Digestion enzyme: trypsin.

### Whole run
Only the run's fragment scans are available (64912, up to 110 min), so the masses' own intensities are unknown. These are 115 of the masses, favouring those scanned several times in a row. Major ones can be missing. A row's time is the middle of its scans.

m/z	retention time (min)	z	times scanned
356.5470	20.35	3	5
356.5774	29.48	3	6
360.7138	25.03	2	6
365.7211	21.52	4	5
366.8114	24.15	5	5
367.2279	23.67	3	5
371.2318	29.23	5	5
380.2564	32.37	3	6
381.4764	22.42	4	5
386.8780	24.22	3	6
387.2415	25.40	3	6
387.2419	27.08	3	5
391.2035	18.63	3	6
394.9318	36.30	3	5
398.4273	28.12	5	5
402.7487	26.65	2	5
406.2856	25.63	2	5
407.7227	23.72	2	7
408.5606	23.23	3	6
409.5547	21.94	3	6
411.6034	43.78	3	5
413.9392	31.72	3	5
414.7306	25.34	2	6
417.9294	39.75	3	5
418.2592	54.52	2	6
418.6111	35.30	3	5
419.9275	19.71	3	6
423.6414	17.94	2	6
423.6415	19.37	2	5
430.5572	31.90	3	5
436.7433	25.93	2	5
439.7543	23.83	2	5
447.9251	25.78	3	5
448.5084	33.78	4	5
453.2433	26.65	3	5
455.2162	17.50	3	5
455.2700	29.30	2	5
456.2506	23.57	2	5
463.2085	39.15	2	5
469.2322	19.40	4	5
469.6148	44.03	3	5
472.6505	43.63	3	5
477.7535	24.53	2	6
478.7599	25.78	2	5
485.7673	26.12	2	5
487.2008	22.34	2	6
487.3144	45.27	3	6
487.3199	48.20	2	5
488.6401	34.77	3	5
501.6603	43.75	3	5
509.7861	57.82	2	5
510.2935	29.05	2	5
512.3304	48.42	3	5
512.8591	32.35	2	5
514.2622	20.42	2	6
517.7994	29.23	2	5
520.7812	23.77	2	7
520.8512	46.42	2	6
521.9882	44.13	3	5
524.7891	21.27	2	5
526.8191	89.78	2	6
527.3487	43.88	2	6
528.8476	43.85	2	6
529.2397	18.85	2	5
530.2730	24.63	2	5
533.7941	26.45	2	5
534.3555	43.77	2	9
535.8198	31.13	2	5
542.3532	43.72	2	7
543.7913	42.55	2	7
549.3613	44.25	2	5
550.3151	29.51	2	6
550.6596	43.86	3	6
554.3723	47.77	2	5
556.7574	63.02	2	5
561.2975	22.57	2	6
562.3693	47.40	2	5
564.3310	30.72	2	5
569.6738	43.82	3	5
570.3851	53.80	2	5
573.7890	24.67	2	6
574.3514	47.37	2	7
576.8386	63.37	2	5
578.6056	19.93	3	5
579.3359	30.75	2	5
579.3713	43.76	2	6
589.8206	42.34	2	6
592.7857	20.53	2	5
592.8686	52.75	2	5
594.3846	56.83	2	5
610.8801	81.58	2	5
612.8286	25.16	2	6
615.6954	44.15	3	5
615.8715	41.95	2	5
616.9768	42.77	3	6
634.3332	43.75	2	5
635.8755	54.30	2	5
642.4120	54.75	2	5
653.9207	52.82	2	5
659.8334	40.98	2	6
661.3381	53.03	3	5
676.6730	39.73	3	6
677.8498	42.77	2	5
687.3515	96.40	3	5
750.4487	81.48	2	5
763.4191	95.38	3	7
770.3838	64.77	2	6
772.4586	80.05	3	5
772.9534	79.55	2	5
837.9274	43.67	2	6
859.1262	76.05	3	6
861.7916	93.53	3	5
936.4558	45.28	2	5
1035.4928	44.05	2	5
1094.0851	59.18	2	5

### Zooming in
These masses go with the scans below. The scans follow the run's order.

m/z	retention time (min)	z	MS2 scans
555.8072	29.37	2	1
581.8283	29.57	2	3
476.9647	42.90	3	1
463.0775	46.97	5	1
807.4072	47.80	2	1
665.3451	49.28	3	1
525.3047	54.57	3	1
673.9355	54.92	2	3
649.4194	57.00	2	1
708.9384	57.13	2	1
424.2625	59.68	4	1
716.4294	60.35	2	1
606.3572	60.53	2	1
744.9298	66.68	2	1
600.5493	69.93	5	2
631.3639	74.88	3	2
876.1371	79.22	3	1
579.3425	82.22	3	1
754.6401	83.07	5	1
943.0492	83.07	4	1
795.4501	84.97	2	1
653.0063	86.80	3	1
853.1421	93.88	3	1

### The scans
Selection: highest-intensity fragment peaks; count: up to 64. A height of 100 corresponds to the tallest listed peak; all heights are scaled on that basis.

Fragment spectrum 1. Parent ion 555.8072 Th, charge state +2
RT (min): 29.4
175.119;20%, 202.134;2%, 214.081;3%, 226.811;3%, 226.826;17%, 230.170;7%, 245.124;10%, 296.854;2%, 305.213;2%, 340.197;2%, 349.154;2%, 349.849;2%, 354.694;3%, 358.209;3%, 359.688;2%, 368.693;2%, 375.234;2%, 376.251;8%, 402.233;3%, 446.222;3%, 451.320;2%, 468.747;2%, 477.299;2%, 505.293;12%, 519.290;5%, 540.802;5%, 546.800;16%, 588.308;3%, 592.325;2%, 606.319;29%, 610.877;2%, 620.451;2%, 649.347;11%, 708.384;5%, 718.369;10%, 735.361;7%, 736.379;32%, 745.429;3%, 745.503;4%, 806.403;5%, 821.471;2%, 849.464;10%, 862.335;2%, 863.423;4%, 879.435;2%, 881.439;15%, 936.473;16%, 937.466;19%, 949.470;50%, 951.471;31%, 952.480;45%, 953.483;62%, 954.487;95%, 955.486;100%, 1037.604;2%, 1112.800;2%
Leading candidate: [TMTpro]-AESGSLSR
Chance of being right: 99%
Fragment assignments: 175.119 = y1, 245.124 = y2-NH3, 305.213 = intact tag, 358.209 = y3-NH3, 375.234 = y3, 376.251 = b1, 477.299 = a2, 505.293 = b2, 519.290 = y5, 546.800 = parent-H2O++, 588.308 = y6-H2O, 592.325 = b3, 606.319 = y6, 649.347 = b4, 708.384 = a5, 718.369 = b5-H2O, 735.361 = y7, 736.379 = b5, 821.471 = a6, 849.464 = b6

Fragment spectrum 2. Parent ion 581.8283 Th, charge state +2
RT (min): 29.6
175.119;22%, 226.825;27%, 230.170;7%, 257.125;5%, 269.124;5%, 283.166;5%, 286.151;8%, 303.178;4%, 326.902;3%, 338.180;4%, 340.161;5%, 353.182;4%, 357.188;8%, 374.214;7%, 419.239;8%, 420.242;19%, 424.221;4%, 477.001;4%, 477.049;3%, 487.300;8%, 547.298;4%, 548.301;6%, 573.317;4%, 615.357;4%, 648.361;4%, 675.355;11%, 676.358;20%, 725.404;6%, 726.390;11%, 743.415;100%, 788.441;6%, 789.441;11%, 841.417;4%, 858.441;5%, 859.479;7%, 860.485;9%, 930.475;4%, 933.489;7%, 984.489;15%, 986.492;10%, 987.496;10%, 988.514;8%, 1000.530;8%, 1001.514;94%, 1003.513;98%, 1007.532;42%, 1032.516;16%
Leading candidate: [TMTpro]-DQQLAQR
Chance of being right: 95%
Fragment assignments: 175.119 = y1, 286.151 = y2-NH3, 303.178 = y2, 357.188 = y3-NH3, 374.214 = y3, 420.242 = b1, 487.300 = y4, 548.301 = b2, 573.317 = parent-NH3++, 615.357 = y5, 648.361 = a3, 676.358 = b3, 726.390 = y6-NH3, 743.415 = y6, 789.441 = b4, 860.485 = b5

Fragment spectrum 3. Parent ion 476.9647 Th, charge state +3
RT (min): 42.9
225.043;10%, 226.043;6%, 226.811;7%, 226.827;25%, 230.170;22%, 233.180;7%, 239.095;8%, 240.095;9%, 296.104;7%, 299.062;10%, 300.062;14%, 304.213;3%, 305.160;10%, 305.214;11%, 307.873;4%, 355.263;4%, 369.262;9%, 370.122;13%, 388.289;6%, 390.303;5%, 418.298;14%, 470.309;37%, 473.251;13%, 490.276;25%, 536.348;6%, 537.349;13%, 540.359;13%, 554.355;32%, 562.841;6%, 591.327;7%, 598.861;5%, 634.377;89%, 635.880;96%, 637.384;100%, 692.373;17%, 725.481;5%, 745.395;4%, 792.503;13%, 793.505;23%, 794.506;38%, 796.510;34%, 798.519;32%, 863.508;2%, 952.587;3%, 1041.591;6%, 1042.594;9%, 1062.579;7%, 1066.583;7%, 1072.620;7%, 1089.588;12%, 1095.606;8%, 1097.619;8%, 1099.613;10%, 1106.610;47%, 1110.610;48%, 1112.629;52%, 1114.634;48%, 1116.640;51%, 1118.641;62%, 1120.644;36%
Leading candidate: [TMTpro]-K[TMTpro]TTPAFR
Chance of being right: 90%
Fragment assignments: 305.160 = y2-NH3, 305.214 = intact tag, 369.262 = b1++, 470.309 = b3++, 473.251 = y4-NH3, 490.276 = y4, 554.355 = b5++, 591.327 = y5, 692.373 = y6

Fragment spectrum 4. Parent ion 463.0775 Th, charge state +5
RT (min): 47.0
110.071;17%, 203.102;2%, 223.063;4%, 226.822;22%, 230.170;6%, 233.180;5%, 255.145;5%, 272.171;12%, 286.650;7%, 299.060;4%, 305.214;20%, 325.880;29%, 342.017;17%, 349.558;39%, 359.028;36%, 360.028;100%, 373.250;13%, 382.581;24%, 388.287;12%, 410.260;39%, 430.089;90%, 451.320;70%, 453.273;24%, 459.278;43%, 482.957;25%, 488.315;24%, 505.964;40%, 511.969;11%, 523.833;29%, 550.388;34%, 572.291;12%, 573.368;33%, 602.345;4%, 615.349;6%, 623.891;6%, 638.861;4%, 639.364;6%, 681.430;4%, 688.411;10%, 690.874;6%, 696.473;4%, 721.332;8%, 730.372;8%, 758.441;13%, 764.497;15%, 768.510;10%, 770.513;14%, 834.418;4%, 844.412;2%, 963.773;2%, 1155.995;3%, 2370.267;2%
Leading candidate: [TMTpro]-TK[TMTpro]HAVTEASPMVK[TMTpro]
Chance of being right: 99%
Fragment assignments: 110.071 = immonium H, 305.214 = intact tag, 325.880 = b3+++, 349.558 = b4+++, 382.581 = b5+++, 451.320 = y1, 459.278 = b7+++, 482.957 = b8+++, 488.315 = b3++, 511.969 = b9+++, 523.833 = b4++, 550.388 = y2, 573.368 = b5++, 623.891 = b6++, 681.430 = y3, 688.411 = b7++, 758.441 = b9-H2O++

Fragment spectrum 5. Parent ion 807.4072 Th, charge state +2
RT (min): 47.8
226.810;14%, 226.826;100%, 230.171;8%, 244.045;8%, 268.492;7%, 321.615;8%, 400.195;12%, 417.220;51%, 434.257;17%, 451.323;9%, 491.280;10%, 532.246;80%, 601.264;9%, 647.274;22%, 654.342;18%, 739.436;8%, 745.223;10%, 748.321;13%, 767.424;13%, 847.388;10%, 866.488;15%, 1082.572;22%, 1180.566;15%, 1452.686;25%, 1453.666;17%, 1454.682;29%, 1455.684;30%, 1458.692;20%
Leading candidate: [TMTpro]-EGYLVTN[Deamidated]DNQR
Chance of being right: 99%
Fragment assignments: 400.195 = y3-NH3, 417.220 = y3, 434.257 = b1, 491.280 = b2, 532.246 = y4, 647.274 = y5, 654.342 = b3, 748.321 = y6, 767.424 = b4, 847.388 = y7, 866.488 = b5, 1082.572 = b7, 1180.566 = y10

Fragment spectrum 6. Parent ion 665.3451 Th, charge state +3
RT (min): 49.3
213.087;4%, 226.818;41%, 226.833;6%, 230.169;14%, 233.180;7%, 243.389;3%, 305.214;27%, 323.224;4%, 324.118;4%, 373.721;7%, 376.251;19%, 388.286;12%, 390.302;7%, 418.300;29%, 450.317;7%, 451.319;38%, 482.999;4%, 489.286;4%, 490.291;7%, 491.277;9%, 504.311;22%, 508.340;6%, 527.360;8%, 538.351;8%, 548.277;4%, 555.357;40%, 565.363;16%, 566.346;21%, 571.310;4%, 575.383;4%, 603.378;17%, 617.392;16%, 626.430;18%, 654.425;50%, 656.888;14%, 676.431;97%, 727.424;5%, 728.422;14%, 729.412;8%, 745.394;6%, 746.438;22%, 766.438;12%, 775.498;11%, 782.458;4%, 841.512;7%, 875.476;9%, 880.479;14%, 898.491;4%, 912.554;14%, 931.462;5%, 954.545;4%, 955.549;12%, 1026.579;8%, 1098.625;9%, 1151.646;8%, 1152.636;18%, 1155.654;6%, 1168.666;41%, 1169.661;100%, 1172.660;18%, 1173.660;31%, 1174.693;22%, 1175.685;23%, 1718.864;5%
Leading candidate: [TMTpro]-AQIEETSSDYDK[TMTpro]
Chance of being right: 99%
Fragment assignments: 305.214 = intact tag, 376.251 = b1, 451.319 = y1, 504.311 = b2, 566.346 = y2, 617.392 = b3, 728.422 = b4-H2O, 729.412 = y3, 746.438 = b4, 875.476 = b5, 931.462 = y5

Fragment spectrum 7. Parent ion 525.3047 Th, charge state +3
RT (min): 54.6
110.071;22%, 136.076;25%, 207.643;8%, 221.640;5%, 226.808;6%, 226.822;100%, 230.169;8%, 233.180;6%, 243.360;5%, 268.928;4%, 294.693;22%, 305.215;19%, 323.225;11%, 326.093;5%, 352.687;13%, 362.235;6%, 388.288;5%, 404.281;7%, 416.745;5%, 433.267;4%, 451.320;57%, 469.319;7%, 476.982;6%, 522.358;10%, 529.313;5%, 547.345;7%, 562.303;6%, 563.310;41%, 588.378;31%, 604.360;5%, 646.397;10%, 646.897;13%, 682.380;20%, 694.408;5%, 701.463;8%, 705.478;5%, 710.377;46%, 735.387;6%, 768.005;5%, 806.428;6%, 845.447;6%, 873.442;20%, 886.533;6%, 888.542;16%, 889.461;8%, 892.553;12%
Leading candidate: [TMTpro]-GSNFYLHK[TMTpro]
Chance of being right: 90%
Fragment assignments: 110.071 = immonium H, 136.076 = immonium Y, 294.693 = y2++, 305.215 = intact tag, 362.235 = b1, 451.320 = y1, 563.310 = b3, 588.378 = y2, 682.380 = a4, 701.463 = y3, 710.377 = b4, 845.447 = a5, 873.442 = b5

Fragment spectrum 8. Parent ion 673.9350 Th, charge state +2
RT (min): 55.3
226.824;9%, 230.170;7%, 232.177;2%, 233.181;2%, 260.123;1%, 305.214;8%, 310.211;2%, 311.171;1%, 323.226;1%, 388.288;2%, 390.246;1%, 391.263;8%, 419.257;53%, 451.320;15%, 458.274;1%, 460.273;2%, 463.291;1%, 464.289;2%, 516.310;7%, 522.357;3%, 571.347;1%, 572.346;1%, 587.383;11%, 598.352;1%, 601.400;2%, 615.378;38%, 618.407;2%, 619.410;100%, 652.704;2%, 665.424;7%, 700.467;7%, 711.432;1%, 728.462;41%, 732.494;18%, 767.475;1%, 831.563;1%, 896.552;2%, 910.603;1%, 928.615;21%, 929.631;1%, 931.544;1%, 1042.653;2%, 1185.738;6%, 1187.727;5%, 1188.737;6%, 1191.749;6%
Leading candidate: [TMTpro]-NPVIPAK[TMTpro]
Chance of being right: 99%
Fragment assignments: 305.214 = intact tag, 310.211 = PVI internal, 391.263 = a1, 419.257 = b1, 451.320 = y1, 516.310 = b2, 522.357 = y2, 587.383 = a3, 598.352 = b3-NH3, 601.400 = y3-H2O, 615.378 = b3, 619.410 = y3, 665.424 = parent-NH3++, 700.467 = a4, 711.432 = b4-NH3, 728.462 = b4, 732.494 = y4, 831.563 = y5, 896.552 = b6, 928.615 = y6

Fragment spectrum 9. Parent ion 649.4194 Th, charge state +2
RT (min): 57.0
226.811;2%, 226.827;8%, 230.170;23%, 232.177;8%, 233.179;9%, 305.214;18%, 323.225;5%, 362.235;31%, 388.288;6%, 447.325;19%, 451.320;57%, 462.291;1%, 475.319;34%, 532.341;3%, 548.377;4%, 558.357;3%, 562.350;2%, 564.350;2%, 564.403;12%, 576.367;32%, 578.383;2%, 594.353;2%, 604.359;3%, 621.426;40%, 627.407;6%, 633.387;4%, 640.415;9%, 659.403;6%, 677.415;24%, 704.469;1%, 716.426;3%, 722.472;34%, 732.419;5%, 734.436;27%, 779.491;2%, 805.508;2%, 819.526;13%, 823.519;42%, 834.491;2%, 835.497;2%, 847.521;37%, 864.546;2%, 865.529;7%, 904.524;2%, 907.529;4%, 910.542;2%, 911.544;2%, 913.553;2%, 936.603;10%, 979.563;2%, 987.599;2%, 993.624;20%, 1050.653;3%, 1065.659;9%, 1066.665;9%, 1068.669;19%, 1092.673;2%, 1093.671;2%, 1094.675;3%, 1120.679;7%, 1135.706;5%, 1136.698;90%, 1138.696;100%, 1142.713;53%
Leading candidate: [TMTpro]-GITTGLK[TMTpro]
Chance of being right: 99%
Fragment assignments: 305.214 = intact tag, 362.235 = b1, 447.325 = a2, 451.320 = y1, 475.319 = b2, 548.377 = a3, 558.357 = b3-H2O, 564.403 = y2, 576.367 = b3, 621.426 = y3, 640.415 = parent-H2O++, 659.403 = b4-H2O, 677.415 = b4, 704.469 = y4-H2O, 716.426 = b5-H2O, 722.472 = y4, 734.436 = b5, 805.508 = y5-H2O, 819.526 = a6, 823.519 = y5, 847.521 = b6, 936.603 = y6

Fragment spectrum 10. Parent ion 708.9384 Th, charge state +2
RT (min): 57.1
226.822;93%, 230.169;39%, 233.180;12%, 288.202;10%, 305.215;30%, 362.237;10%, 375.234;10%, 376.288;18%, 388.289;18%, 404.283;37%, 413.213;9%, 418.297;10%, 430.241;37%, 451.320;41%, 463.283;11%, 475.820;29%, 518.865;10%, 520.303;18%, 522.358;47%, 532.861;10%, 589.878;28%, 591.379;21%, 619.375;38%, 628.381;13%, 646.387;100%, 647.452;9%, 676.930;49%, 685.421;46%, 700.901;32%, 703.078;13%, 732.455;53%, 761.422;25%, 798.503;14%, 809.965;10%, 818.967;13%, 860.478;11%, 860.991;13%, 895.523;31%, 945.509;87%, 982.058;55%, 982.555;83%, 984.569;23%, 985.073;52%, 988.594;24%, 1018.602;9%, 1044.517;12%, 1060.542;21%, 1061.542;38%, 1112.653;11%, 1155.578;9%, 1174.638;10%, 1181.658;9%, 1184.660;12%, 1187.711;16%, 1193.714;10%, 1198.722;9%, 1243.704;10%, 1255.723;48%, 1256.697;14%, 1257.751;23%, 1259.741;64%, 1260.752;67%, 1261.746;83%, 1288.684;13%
Leading candidate: [TMTpro]-GTGVLYAK[TMTpro]
Chance of being right: 99%
Fragment assignments: 305.215 = intact tag, 362.237 = b1, 451.320 = y1, 463.283 = b2, 520.303 = b3, 522.358 = y2, 591.379 = a4, 619.375 = b4, 685.421 = y3, 732.455 = b5, 798.503 = y4, 895.523 = b6

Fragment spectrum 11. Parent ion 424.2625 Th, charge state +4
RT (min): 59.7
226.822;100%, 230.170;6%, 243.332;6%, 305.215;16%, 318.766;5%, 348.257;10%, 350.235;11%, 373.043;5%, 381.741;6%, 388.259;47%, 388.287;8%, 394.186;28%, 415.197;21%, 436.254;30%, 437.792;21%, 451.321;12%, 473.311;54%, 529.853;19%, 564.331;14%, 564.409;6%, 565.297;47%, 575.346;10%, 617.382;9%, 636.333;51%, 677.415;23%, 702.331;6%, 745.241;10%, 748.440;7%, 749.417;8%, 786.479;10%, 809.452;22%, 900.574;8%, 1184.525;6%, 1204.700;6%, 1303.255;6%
Leading candidate: [TMTpro]-MEALAVPAK[TMTpro]R
Chance of being right: 99%
Fragment assignments: 226.822 = y3+++, 305.215 = intact tag, 388.259 = y4++, 436.254 = b1, 437.792 = y5++, 473.311 = y6++, 529.853 = y7++, 565.297 = b2, 636.333 = b3, 749.417 = b4

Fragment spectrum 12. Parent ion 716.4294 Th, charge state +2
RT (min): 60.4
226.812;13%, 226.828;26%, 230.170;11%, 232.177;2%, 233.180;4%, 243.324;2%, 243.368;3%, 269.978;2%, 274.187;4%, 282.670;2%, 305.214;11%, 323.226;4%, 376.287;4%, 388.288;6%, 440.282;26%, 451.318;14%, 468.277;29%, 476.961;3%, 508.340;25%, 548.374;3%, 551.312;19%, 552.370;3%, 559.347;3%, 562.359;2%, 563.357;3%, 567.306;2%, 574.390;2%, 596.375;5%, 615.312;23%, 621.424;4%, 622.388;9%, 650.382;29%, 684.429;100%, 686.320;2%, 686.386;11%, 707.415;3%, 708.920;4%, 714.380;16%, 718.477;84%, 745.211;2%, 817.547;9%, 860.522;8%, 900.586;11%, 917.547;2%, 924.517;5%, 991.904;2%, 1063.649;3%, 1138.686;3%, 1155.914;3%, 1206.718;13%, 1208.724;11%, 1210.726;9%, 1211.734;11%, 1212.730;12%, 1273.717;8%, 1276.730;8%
Leading candidate: [TMTpro]-YM[Oxidation]VPIGK[TMTpro]
Chance of being right: 99%
Fragment assignments: 305.214 = intact tag, 440.282 = a1, 451.318 = y1, 468.277 = b1, 508.340 = y2, 551.312 = b2-CH4SO, 615.312 = b2, 621.424 = y3, 650.382 = b3-CH4SO, 684.429 = parent-CH4SO++, 686.386 = a3, 714.380 = b3, 718.477 = y4, 817.547 = y5, 860.522 = b5-CH4SO, 900.586 = y6-CH4SO, 924.517 = b5

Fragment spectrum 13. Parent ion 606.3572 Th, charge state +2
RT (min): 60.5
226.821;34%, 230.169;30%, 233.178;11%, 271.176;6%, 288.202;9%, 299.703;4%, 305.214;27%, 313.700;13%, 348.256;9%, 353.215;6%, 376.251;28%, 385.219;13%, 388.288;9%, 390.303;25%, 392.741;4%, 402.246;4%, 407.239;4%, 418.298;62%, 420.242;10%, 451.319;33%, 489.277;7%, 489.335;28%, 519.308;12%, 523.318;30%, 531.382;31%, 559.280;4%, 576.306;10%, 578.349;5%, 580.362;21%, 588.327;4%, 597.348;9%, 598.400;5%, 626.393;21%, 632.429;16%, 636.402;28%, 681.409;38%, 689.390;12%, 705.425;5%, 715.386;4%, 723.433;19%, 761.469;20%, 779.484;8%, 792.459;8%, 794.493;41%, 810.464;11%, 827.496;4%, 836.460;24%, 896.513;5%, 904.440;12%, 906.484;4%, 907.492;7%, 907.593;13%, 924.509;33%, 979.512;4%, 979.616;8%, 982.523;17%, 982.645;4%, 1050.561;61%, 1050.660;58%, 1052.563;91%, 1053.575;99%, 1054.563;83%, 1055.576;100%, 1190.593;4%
Leading candidate: [TMTpro]-AFLSSNIR
Chance of being right: 99%
Fragment assignments: 271.176 = y2-NH3, 288.202 = y2, 305.214 = intact tag, 348.256 = a1, 376.251 = b1, 385.219 = y3-NH3, 402.246 = y3, 489.277 = y4, 523.318 = b2, 559.280 = y5-NH3, 576.306 = y5, 597.348 = parent-H2O++, 636.402 = b3, 689.390 = y6, 705.425 = b4-H2O, 723.433 = b4, 792.459 = b5-H2O, 810.464 = b5, 836.460 = y7, 896.513 = a6, 924.509 = b6

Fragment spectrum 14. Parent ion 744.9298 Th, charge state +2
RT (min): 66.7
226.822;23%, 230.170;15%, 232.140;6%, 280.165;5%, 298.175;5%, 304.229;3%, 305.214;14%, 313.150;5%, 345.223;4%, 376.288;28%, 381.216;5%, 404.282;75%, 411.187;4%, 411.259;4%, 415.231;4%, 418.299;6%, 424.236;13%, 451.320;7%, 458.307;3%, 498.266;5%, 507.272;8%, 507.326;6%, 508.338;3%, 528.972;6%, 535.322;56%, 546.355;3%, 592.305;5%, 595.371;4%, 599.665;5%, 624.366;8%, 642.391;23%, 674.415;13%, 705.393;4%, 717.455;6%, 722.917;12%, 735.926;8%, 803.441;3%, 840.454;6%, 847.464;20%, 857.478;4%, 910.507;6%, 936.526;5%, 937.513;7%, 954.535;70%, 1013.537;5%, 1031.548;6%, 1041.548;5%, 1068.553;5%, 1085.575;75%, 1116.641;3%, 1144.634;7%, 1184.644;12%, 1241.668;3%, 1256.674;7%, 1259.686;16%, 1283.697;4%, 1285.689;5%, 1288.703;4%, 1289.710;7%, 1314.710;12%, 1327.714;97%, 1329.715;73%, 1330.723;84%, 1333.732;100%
Leading candidate: [TMTpro]-VMPNTPSLIGR
Chance of being right: 99%
Fragment assignments: 232.140 = y2, 280.165 = PSL-H2O internal, 298.175 = PSL internal, 305.214 = intact tag, 313.150 = PNT internal, 345.223 = y3, 376.288 = a1, 404.282 = b1, 411.259 = PSLI internal, 458.307 = y4, 507.326 = a2, 535.322 = b2, 642.391 = y6, 735.926 = parent-H2O++, 840.454 = y8-NH3, 847.464 = b5, 857.478 = y8, 936.526 = y9-H2O, 937.513 = y9-NH3, 954.535 = y9, 1013.537 = b7-H2O, 1031.548 = b7, 1068.553 = y10-NH3, 1085.575 = y10, 1116.641 = a8, 1144.634 = b8

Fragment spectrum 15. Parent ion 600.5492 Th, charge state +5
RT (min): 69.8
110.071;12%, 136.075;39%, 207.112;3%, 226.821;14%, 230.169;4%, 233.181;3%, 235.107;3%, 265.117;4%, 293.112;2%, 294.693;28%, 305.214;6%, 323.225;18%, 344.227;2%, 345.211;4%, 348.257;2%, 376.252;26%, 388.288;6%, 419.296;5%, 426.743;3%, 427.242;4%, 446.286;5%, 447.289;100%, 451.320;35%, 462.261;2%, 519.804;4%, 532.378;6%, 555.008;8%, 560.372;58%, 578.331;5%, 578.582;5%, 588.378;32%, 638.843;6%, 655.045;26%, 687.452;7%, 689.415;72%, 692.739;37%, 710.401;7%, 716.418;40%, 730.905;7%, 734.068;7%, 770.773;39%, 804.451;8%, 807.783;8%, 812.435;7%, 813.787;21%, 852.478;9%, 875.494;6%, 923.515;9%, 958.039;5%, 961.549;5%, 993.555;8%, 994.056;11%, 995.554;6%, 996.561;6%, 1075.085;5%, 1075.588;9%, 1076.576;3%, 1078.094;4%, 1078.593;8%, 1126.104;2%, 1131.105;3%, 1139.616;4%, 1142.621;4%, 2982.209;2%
Leading candidate: no confident match

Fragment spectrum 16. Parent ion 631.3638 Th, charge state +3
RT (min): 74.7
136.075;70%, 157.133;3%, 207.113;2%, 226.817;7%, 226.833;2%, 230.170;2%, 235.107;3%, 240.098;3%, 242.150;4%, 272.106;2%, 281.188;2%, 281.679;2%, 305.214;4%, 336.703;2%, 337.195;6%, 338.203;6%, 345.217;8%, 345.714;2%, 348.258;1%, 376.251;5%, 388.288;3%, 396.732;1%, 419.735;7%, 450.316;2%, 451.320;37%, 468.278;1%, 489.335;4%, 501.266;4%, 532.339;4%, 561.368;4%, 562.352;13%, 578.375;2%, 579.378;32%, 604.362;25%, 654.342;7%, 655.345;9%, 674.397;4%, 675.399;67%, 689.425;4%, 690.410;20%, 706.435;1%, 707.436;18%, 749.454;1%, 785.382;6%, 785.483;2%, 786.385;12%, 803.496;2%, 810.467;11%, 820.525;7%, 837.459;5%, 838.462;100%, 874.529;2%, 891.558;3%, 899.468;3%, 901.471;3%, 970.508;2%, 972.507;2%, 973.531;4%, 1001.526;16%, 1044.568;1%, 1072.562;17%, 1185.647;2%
Leading candidate: [TMTpro]-ALDAYYALQQK[TMTpro]
Chance of being right: 99%
Fragment assignments: 136.075 = immonium Y, 207.113 = AY-CO internal, 235.107 = AY internal, 242.150 = LQ internal, 281.679 = y2-NH3++, 305.214 = intact tag, 348.258 = a1, 376.251 = b1, 451.320 = y1, 489.335 = b2, 561.368 = y2-H2O, 562.352 = y2-NH3, 579.378 = y2, 604.362 = b3, 675.399 = b4, 689.425 = y3-H2O, 690.410 = y3-NH3, 707.436 = y3, 803.496 = y4-NH3, 810.467 = a5, 820.525 = y4, 838.462 = b5, 874.529 = y5-NH3, 891.558 = y5, 973.531 = a6, 1001.526 = b6, 1044.568 = a7, 1072.562 = b7, 1185.647 = b8

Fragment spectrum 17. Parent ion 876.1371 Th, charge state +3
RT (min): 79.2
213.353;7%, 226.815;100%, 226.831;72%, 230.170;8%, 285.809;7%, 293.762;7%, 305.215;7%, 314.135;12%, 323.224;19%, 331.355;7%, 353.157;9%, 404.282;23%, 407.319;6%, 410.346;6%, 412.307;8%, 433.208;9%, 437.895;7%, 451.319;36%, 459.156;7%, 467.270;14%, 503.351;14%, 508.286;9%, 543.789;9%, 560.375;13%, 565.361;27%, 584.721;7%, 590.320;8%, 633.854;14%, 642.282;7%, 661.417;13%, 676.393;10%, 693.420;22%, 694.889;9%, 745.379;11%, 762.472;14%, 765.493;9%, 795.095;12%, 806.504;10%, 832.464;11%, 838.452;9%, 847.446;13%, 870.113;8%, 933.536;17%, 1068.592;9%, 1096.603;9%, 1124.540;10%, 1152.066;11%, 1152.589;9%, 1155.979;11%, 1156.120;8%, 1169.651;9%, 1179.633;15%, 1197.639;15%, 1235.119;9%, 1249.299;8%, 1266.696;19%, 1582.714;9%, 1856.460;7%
Leading candidate: [TMTpro]-VVGTTNGYTYPTDFLQNK[TMTpro]
Chance of being right: 99%
Fragment assignments: 305.215 = intact tag, 314.135 = PTD internal, 404.282 = b1, 451.319 = y1, 503.351 = b2, 560.375 = b3, 565.361 = y2, 633.854 = y8++, 661.417 = b4, 676.393 = y3-NH3, 693.420 = y3, 762.472 = b5, 806.504 = y4, 847.446 = y11++, 933.536 = b7, 1068.592 = y6, 1096.603 = b8, 1169.651 = y7, 1179.633 = b9-H2O, 1197.639 = b9, 1266.696 = y8

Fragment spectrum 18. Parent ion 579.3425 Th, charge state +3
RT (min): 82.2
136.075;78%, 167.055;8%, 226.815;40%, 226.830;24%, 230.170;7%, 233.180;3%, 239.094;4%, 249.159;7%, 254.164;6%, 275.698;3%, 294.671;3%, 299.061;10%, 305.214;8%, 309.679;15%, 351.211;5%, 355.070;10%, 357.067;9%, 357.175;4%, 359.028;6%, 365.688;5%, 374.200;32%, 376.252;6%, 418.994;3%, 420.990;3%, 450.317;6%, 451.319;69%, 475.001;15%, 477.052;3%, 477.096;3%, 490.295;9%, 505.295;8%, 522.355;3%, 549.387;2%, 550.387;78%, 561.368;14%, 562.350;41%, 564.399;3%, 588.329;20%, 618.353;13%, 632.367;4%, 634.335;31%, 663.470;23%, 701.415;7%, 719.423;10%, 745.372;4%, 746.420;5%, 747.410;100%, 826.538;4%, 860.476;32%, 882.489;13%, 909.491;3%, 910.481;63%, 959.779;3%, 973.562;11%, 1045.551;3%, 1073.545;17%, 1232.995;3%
Leading candidate: [TMTpro]-AET[Formyl]LYYIVK[TMTpro]
Chance of being right: 85%
Fragment assignments: 136.075 = immonium Y, 275.698 = y2++, 305.214 = intact tag, 376.252 = b1, 451.319 = y1, 505.295 = b2, 550.387 = y2, 634.335 = b3, 663.470 = y3, 826.538 = y4, 882.489 = a5, 910.481 = b5, 1045.551 = a6, 1073.545 = b6

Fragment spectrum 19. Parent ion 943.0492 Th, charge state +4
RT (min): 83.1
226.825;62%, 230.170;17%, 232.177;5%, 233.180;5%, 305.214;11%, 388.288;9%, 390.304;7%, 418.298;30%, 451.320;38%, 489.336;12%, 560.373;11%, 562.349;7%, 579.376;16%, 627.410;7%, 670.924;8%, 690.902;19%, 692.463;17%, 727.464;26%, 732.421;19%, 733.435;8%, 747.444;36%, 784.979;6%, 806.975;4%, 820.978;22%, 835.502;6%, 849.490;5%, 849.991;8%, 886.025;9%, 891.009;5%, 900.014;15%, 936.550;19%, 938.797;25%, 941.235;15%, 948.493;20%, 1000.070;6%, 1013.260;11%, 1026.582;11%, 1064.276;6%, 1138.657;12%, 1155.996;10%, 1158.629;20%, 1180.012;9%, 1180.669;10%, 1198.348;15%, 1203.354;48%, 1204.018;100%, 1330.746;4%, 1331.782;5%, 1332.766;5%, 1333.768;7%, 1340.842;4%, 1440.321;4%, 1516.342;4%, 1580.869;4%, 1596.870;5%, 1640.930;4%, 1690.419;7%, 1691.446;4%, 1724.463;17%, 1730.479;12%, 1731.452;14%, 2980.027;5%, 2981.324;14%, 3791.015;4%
Leading candidate: [TMTpro]-LAAGDTDK[TMTpro]LFGTVTTTDISK[TMTpro]ELQK[TMTpro]
Chance of being right: 99%
Fragment assignments: 305.214 = intact tag, 390.304 = a1, 418.298 = b1, 451.320 = y1, 489.336 = b2, 560.373 = b3, 562.349 = y2-NH3, 579.376 = y2, 627.410 = y5++, 670.924 = y6++, 690.902 = b8++, 692.463 = y3, 727.464 = y7++, 732.421 = b5, 747.444 = b9++, 784.979 = y8++, 820.978 = b10++, 835.502 = y9++, 849.490 = b11++, 849.991 = b11++ iso1, 886.025 = y10++, 891.009 = b12-H2O++, 900.014 = b12++, 936.550 = y11++, 938.797 = parent-NH3++++, 941.235 = y17+++, 948.493 = b7, 1000.070 = b14++, 1013.260 = y19+++, 1026.582 = b21+++, 1064.276 = b22+++, 1138.657 = y15++, 1158.629 = b17++, 1340.842 = y6

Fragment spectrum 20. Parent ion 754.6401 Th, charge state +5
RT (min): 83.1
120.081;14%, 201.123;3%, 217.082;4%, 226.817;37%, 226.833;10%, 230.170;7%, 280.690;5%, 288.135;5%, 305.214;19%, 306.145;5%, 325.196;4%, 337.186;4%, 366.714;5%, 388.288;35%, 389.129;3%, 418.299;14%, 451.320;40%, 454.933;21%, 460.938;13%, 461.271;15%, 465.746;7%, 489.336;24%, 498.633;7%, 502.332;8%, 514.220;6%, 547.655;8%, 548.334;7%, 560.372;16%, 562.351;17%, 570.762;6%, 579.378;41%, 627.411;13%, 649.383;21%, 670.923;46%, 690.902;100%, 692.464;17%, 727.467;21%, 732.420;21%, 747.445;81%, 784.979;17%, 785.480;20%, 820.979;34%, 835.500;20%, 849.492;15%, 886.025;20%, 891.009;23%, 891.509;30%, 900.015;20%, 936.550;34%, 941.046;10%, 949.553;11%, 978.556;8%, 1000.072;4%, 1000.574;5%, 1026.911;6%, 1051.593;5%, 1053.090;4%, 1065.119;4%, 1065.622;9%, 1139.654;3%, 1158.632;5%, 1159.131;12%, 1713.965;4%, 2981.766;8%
The same neutral mass as scan 19, in a different charge state and at about the same time. Shared peaks include scan 19's y3, y5++, y6++, y7++, y8++, y9++, y10++ and y11++.
Leading candidate: [TMTpro]-LAAGDTDK[TMTpro]LFGTVTTTDISK[TMTpro]ELQK[TMTpro]
Chance of being right: 99%
Fragment assignments: 120.081 = immonium F, 201.123 = TV internal, 217.082 = DT internal, 288.135 = FGT-H2O internal, 305.214 = intact tag, 306.145 = FGT internal, 389.129 = GDTD internal, 418.299 = b1, 451.320 = y1, 489.336 = b2, 548.334 = DK[TMTpro] internal, 560.372 = b3, 562.351 = y2-NH3, 579.378 = y2, 627.411 = y5++, 649.383 = TDK[TMTpro] internal, 670.923 = y6++, 690.902 = b8++, 692.464 = y3, 727.467 = y7++, 732.420 = b5, 747.445 = b9++, 784.979 = y8++, 785.480 = y8++ iso1, 820.979 = b10++, 835.500 = y9++, 849.492 = b11++, 886.025 = y10++, 891.009 = b12-H2O++, 891.509 = b12-H2O++ iso1, 900.015 = b12++, 936.550 = y11++, 949.553 = b13++, 1000.072 = b14++, 1000.574 = b14++ iso1, 1051.593 = y20+++, 1065.119 = y14++, 1065.622 = y14++ iso1, 1158.632 = b17++, 1159.131 = b17++ iso1

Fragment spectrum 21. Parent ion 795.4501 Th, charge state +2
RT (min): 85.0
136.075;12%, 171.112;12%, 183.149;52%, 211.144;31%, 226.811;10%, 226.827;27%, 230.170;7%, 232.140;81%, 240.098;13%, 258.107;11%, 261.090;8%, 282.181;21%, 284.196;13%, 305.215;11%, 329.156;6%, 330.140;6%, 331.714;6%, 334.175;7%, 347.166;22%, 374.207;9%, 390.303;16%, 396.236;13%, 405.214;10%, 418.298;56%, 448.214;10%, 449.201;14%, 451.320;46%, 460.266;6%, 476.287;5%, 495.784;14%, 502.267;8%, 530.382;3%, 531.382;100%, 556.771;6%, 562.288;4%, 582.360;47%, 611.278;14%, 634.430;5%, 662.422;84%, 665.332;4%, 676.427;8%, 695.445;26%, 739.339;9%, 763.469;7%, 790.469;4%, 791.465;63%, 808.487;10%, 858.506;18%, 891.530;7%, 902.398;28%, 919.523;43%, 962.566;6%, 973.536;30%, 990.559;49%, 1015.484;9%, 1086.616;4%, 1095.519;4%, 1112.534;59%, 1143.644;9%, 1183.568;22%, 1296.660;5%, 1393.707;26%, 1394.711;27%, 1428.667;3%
Leading candidate: VALYGIDYLMK[TMTpro]
Chance of being right: 99%
Fragment assignments: 136.075 = immonium Y, 171.112 = b2, 284.196 = b3, 305.215 = intact tag, 451.320 = y1, 582.360 = y2, 695.445 = y3, 858.506 = y4, 973.536 = y5, 1086.616 = y6, 1143.644 = y7

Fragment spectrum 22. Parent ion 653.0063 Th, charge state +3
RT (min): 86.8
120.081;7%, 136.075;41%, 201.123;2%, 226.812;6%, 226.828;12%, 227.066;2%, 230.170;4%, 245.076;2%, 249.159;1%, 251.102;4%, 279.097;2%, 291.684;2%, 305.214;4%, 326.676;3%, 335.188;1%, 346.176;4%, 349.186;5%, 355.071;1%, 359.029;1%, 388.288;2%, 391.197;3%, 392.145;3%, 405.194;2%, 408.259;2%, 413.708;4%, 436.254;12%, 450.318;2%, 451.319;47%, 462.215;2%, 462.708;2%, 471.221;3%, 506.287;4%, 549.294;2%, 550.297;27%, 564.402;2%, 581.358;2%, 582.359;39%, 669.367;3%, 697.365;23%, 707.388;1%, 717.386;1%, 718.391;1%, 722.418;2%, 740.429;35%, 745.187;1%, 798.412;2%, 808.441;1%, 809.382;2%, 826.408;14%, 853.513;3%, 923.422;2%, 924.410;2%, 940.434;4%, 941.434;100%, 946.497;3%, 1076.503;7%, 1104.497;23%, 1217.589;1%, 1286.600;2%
Leading candidate: [TMTpro]-MNFEDYLSAMK[TMTpro]
Chance of being right: 99%
Fragment assignments: 120.081 = immonium F, 136.075 = immonium Y, 201.123 = LS internal, 227.066 = ED-H2O internal, 245.076 = ED internal, 251.102 = DY-CO internal, 279.097 = DY internal, 291.684 = y2++, 305.214 = intact tag, 392.145 = FED internal, 408.259 = a1, 436.254 = b1, 451.319 = y1, 550.297 = b2, 582.359 = y2, 669.367 = a3, 697.365 = b3, 722.418 = y4-H2O, 740.429 = y4, 798.412 = a4, 809.382 = b4-NH3, 826.408 = b4, 853.513 = y5, 923.422 = b5-H2O, 924.410 = b5-NH3, 941.434 = b5, 1076.503 = a6, 1104.497 = b6, 1217.589 = b7, 1286.600 = b8-H2O

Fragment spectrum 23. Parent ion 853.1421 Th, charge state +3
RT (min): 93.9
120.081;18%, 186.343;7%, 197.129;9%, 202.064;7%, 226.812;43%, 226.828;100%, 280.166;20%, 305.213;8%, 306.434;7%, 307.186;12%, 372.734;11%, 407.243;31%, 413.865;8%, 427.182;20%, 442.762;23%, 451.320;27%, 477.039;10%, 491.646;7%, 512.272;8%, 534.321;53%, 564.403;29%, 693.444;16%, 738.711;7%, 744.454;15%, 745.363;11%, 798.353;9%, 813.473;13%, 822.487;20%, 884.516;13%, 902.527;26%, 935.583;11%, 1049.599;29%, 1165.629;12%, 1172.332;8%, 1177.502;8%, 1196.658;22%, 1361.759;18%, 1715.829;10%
Leading candidate: [TMTpro]-GATPLSAFFPVDDLEELK[TMTpro]
Chance of being right: 99%
Fragment assignments: 120.081 = immonium F, 197.129 = PV internal, 305.213 = intact tag, 427.182 = PVDD internal, 451.320 = y1, 534.321 = b3, 564.403 = y2, 693.444 = y3, 744.454 = b5, 813.473 = b6-H2O, 822.487 = y4, 884.516 = b7-H2O, 902.527 = b7, 935.583 = y5, 1049.599 = b8, 1165.629 = y7, 1196.658 = b9, 1361.759 = y9

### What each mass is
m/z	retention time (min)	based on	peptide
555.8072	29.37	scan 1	[TMTpro]-AESGSLSR
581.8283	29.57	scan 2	[TMTpro]-DQQLAQR
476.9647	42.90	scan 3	[TMTpro]-K[TMTpro]TTPAFR
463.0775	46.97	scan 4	[TMTpro]-TK[TMTpro]HAVTEASPMVK[TMTpro]
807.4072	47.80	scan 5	[TMTpro]-EGYLVTN[Deamidated]DNQR
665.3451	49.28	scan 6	[TMTpro]-AQIEETSSDYDK[TMTpro]
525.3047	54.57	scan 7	[TMTpro]-GSNFYLHK[TMTpro]
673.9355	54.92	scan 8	[TMTpro]-NPVIPAK[TMTpro]
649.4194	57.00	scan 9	[TMTpro]-GITTGLK[TMTpro]
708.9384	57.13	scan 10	[TMTpro]-GTGVLYAK[TMTpro]
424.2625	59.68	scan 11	[TMTpro]-MEALAVPAK[TMTpro]R
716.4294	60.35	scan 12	[TMTpro]-YM[Oxidation]VPIGK[TMTpro]
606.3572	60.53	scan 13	[TMTpro]-AFLSSNIR
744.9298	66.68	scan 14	[TMTpro]-VMPNTPSLIGR
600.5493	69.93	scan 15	not assigned
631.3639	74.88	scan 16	[TMTpro]-ALDAYYALQQK[TMTpro]
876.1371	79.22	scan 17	[TMTpro]-VVGTTNGYTYPTDFLQNK[TMTpro]
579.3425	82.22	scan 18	[TMTpro]-AET[Formyl]LYYIVK[TMTpro]
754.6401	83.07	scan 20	[TMTpro]-LAAGDTDK[TMTpro]LFGTVTTTDISK[TMTpro]ELQK[TMTpro]
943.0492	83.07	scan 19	[TMTpro]-LAAGDTDK[TMTpro]LFGTVTTTDISK[TMTpro]ELQK[TMTpro]
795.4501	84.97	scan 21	VALYGIDYLMK[TMTpro]
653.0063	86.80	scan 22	[TMTpro]-MNFEDYLSAMK[TMTpro]
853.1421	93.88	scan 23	[TMTpro]-GATPLSAFFPVDDLEELK[TMTpro]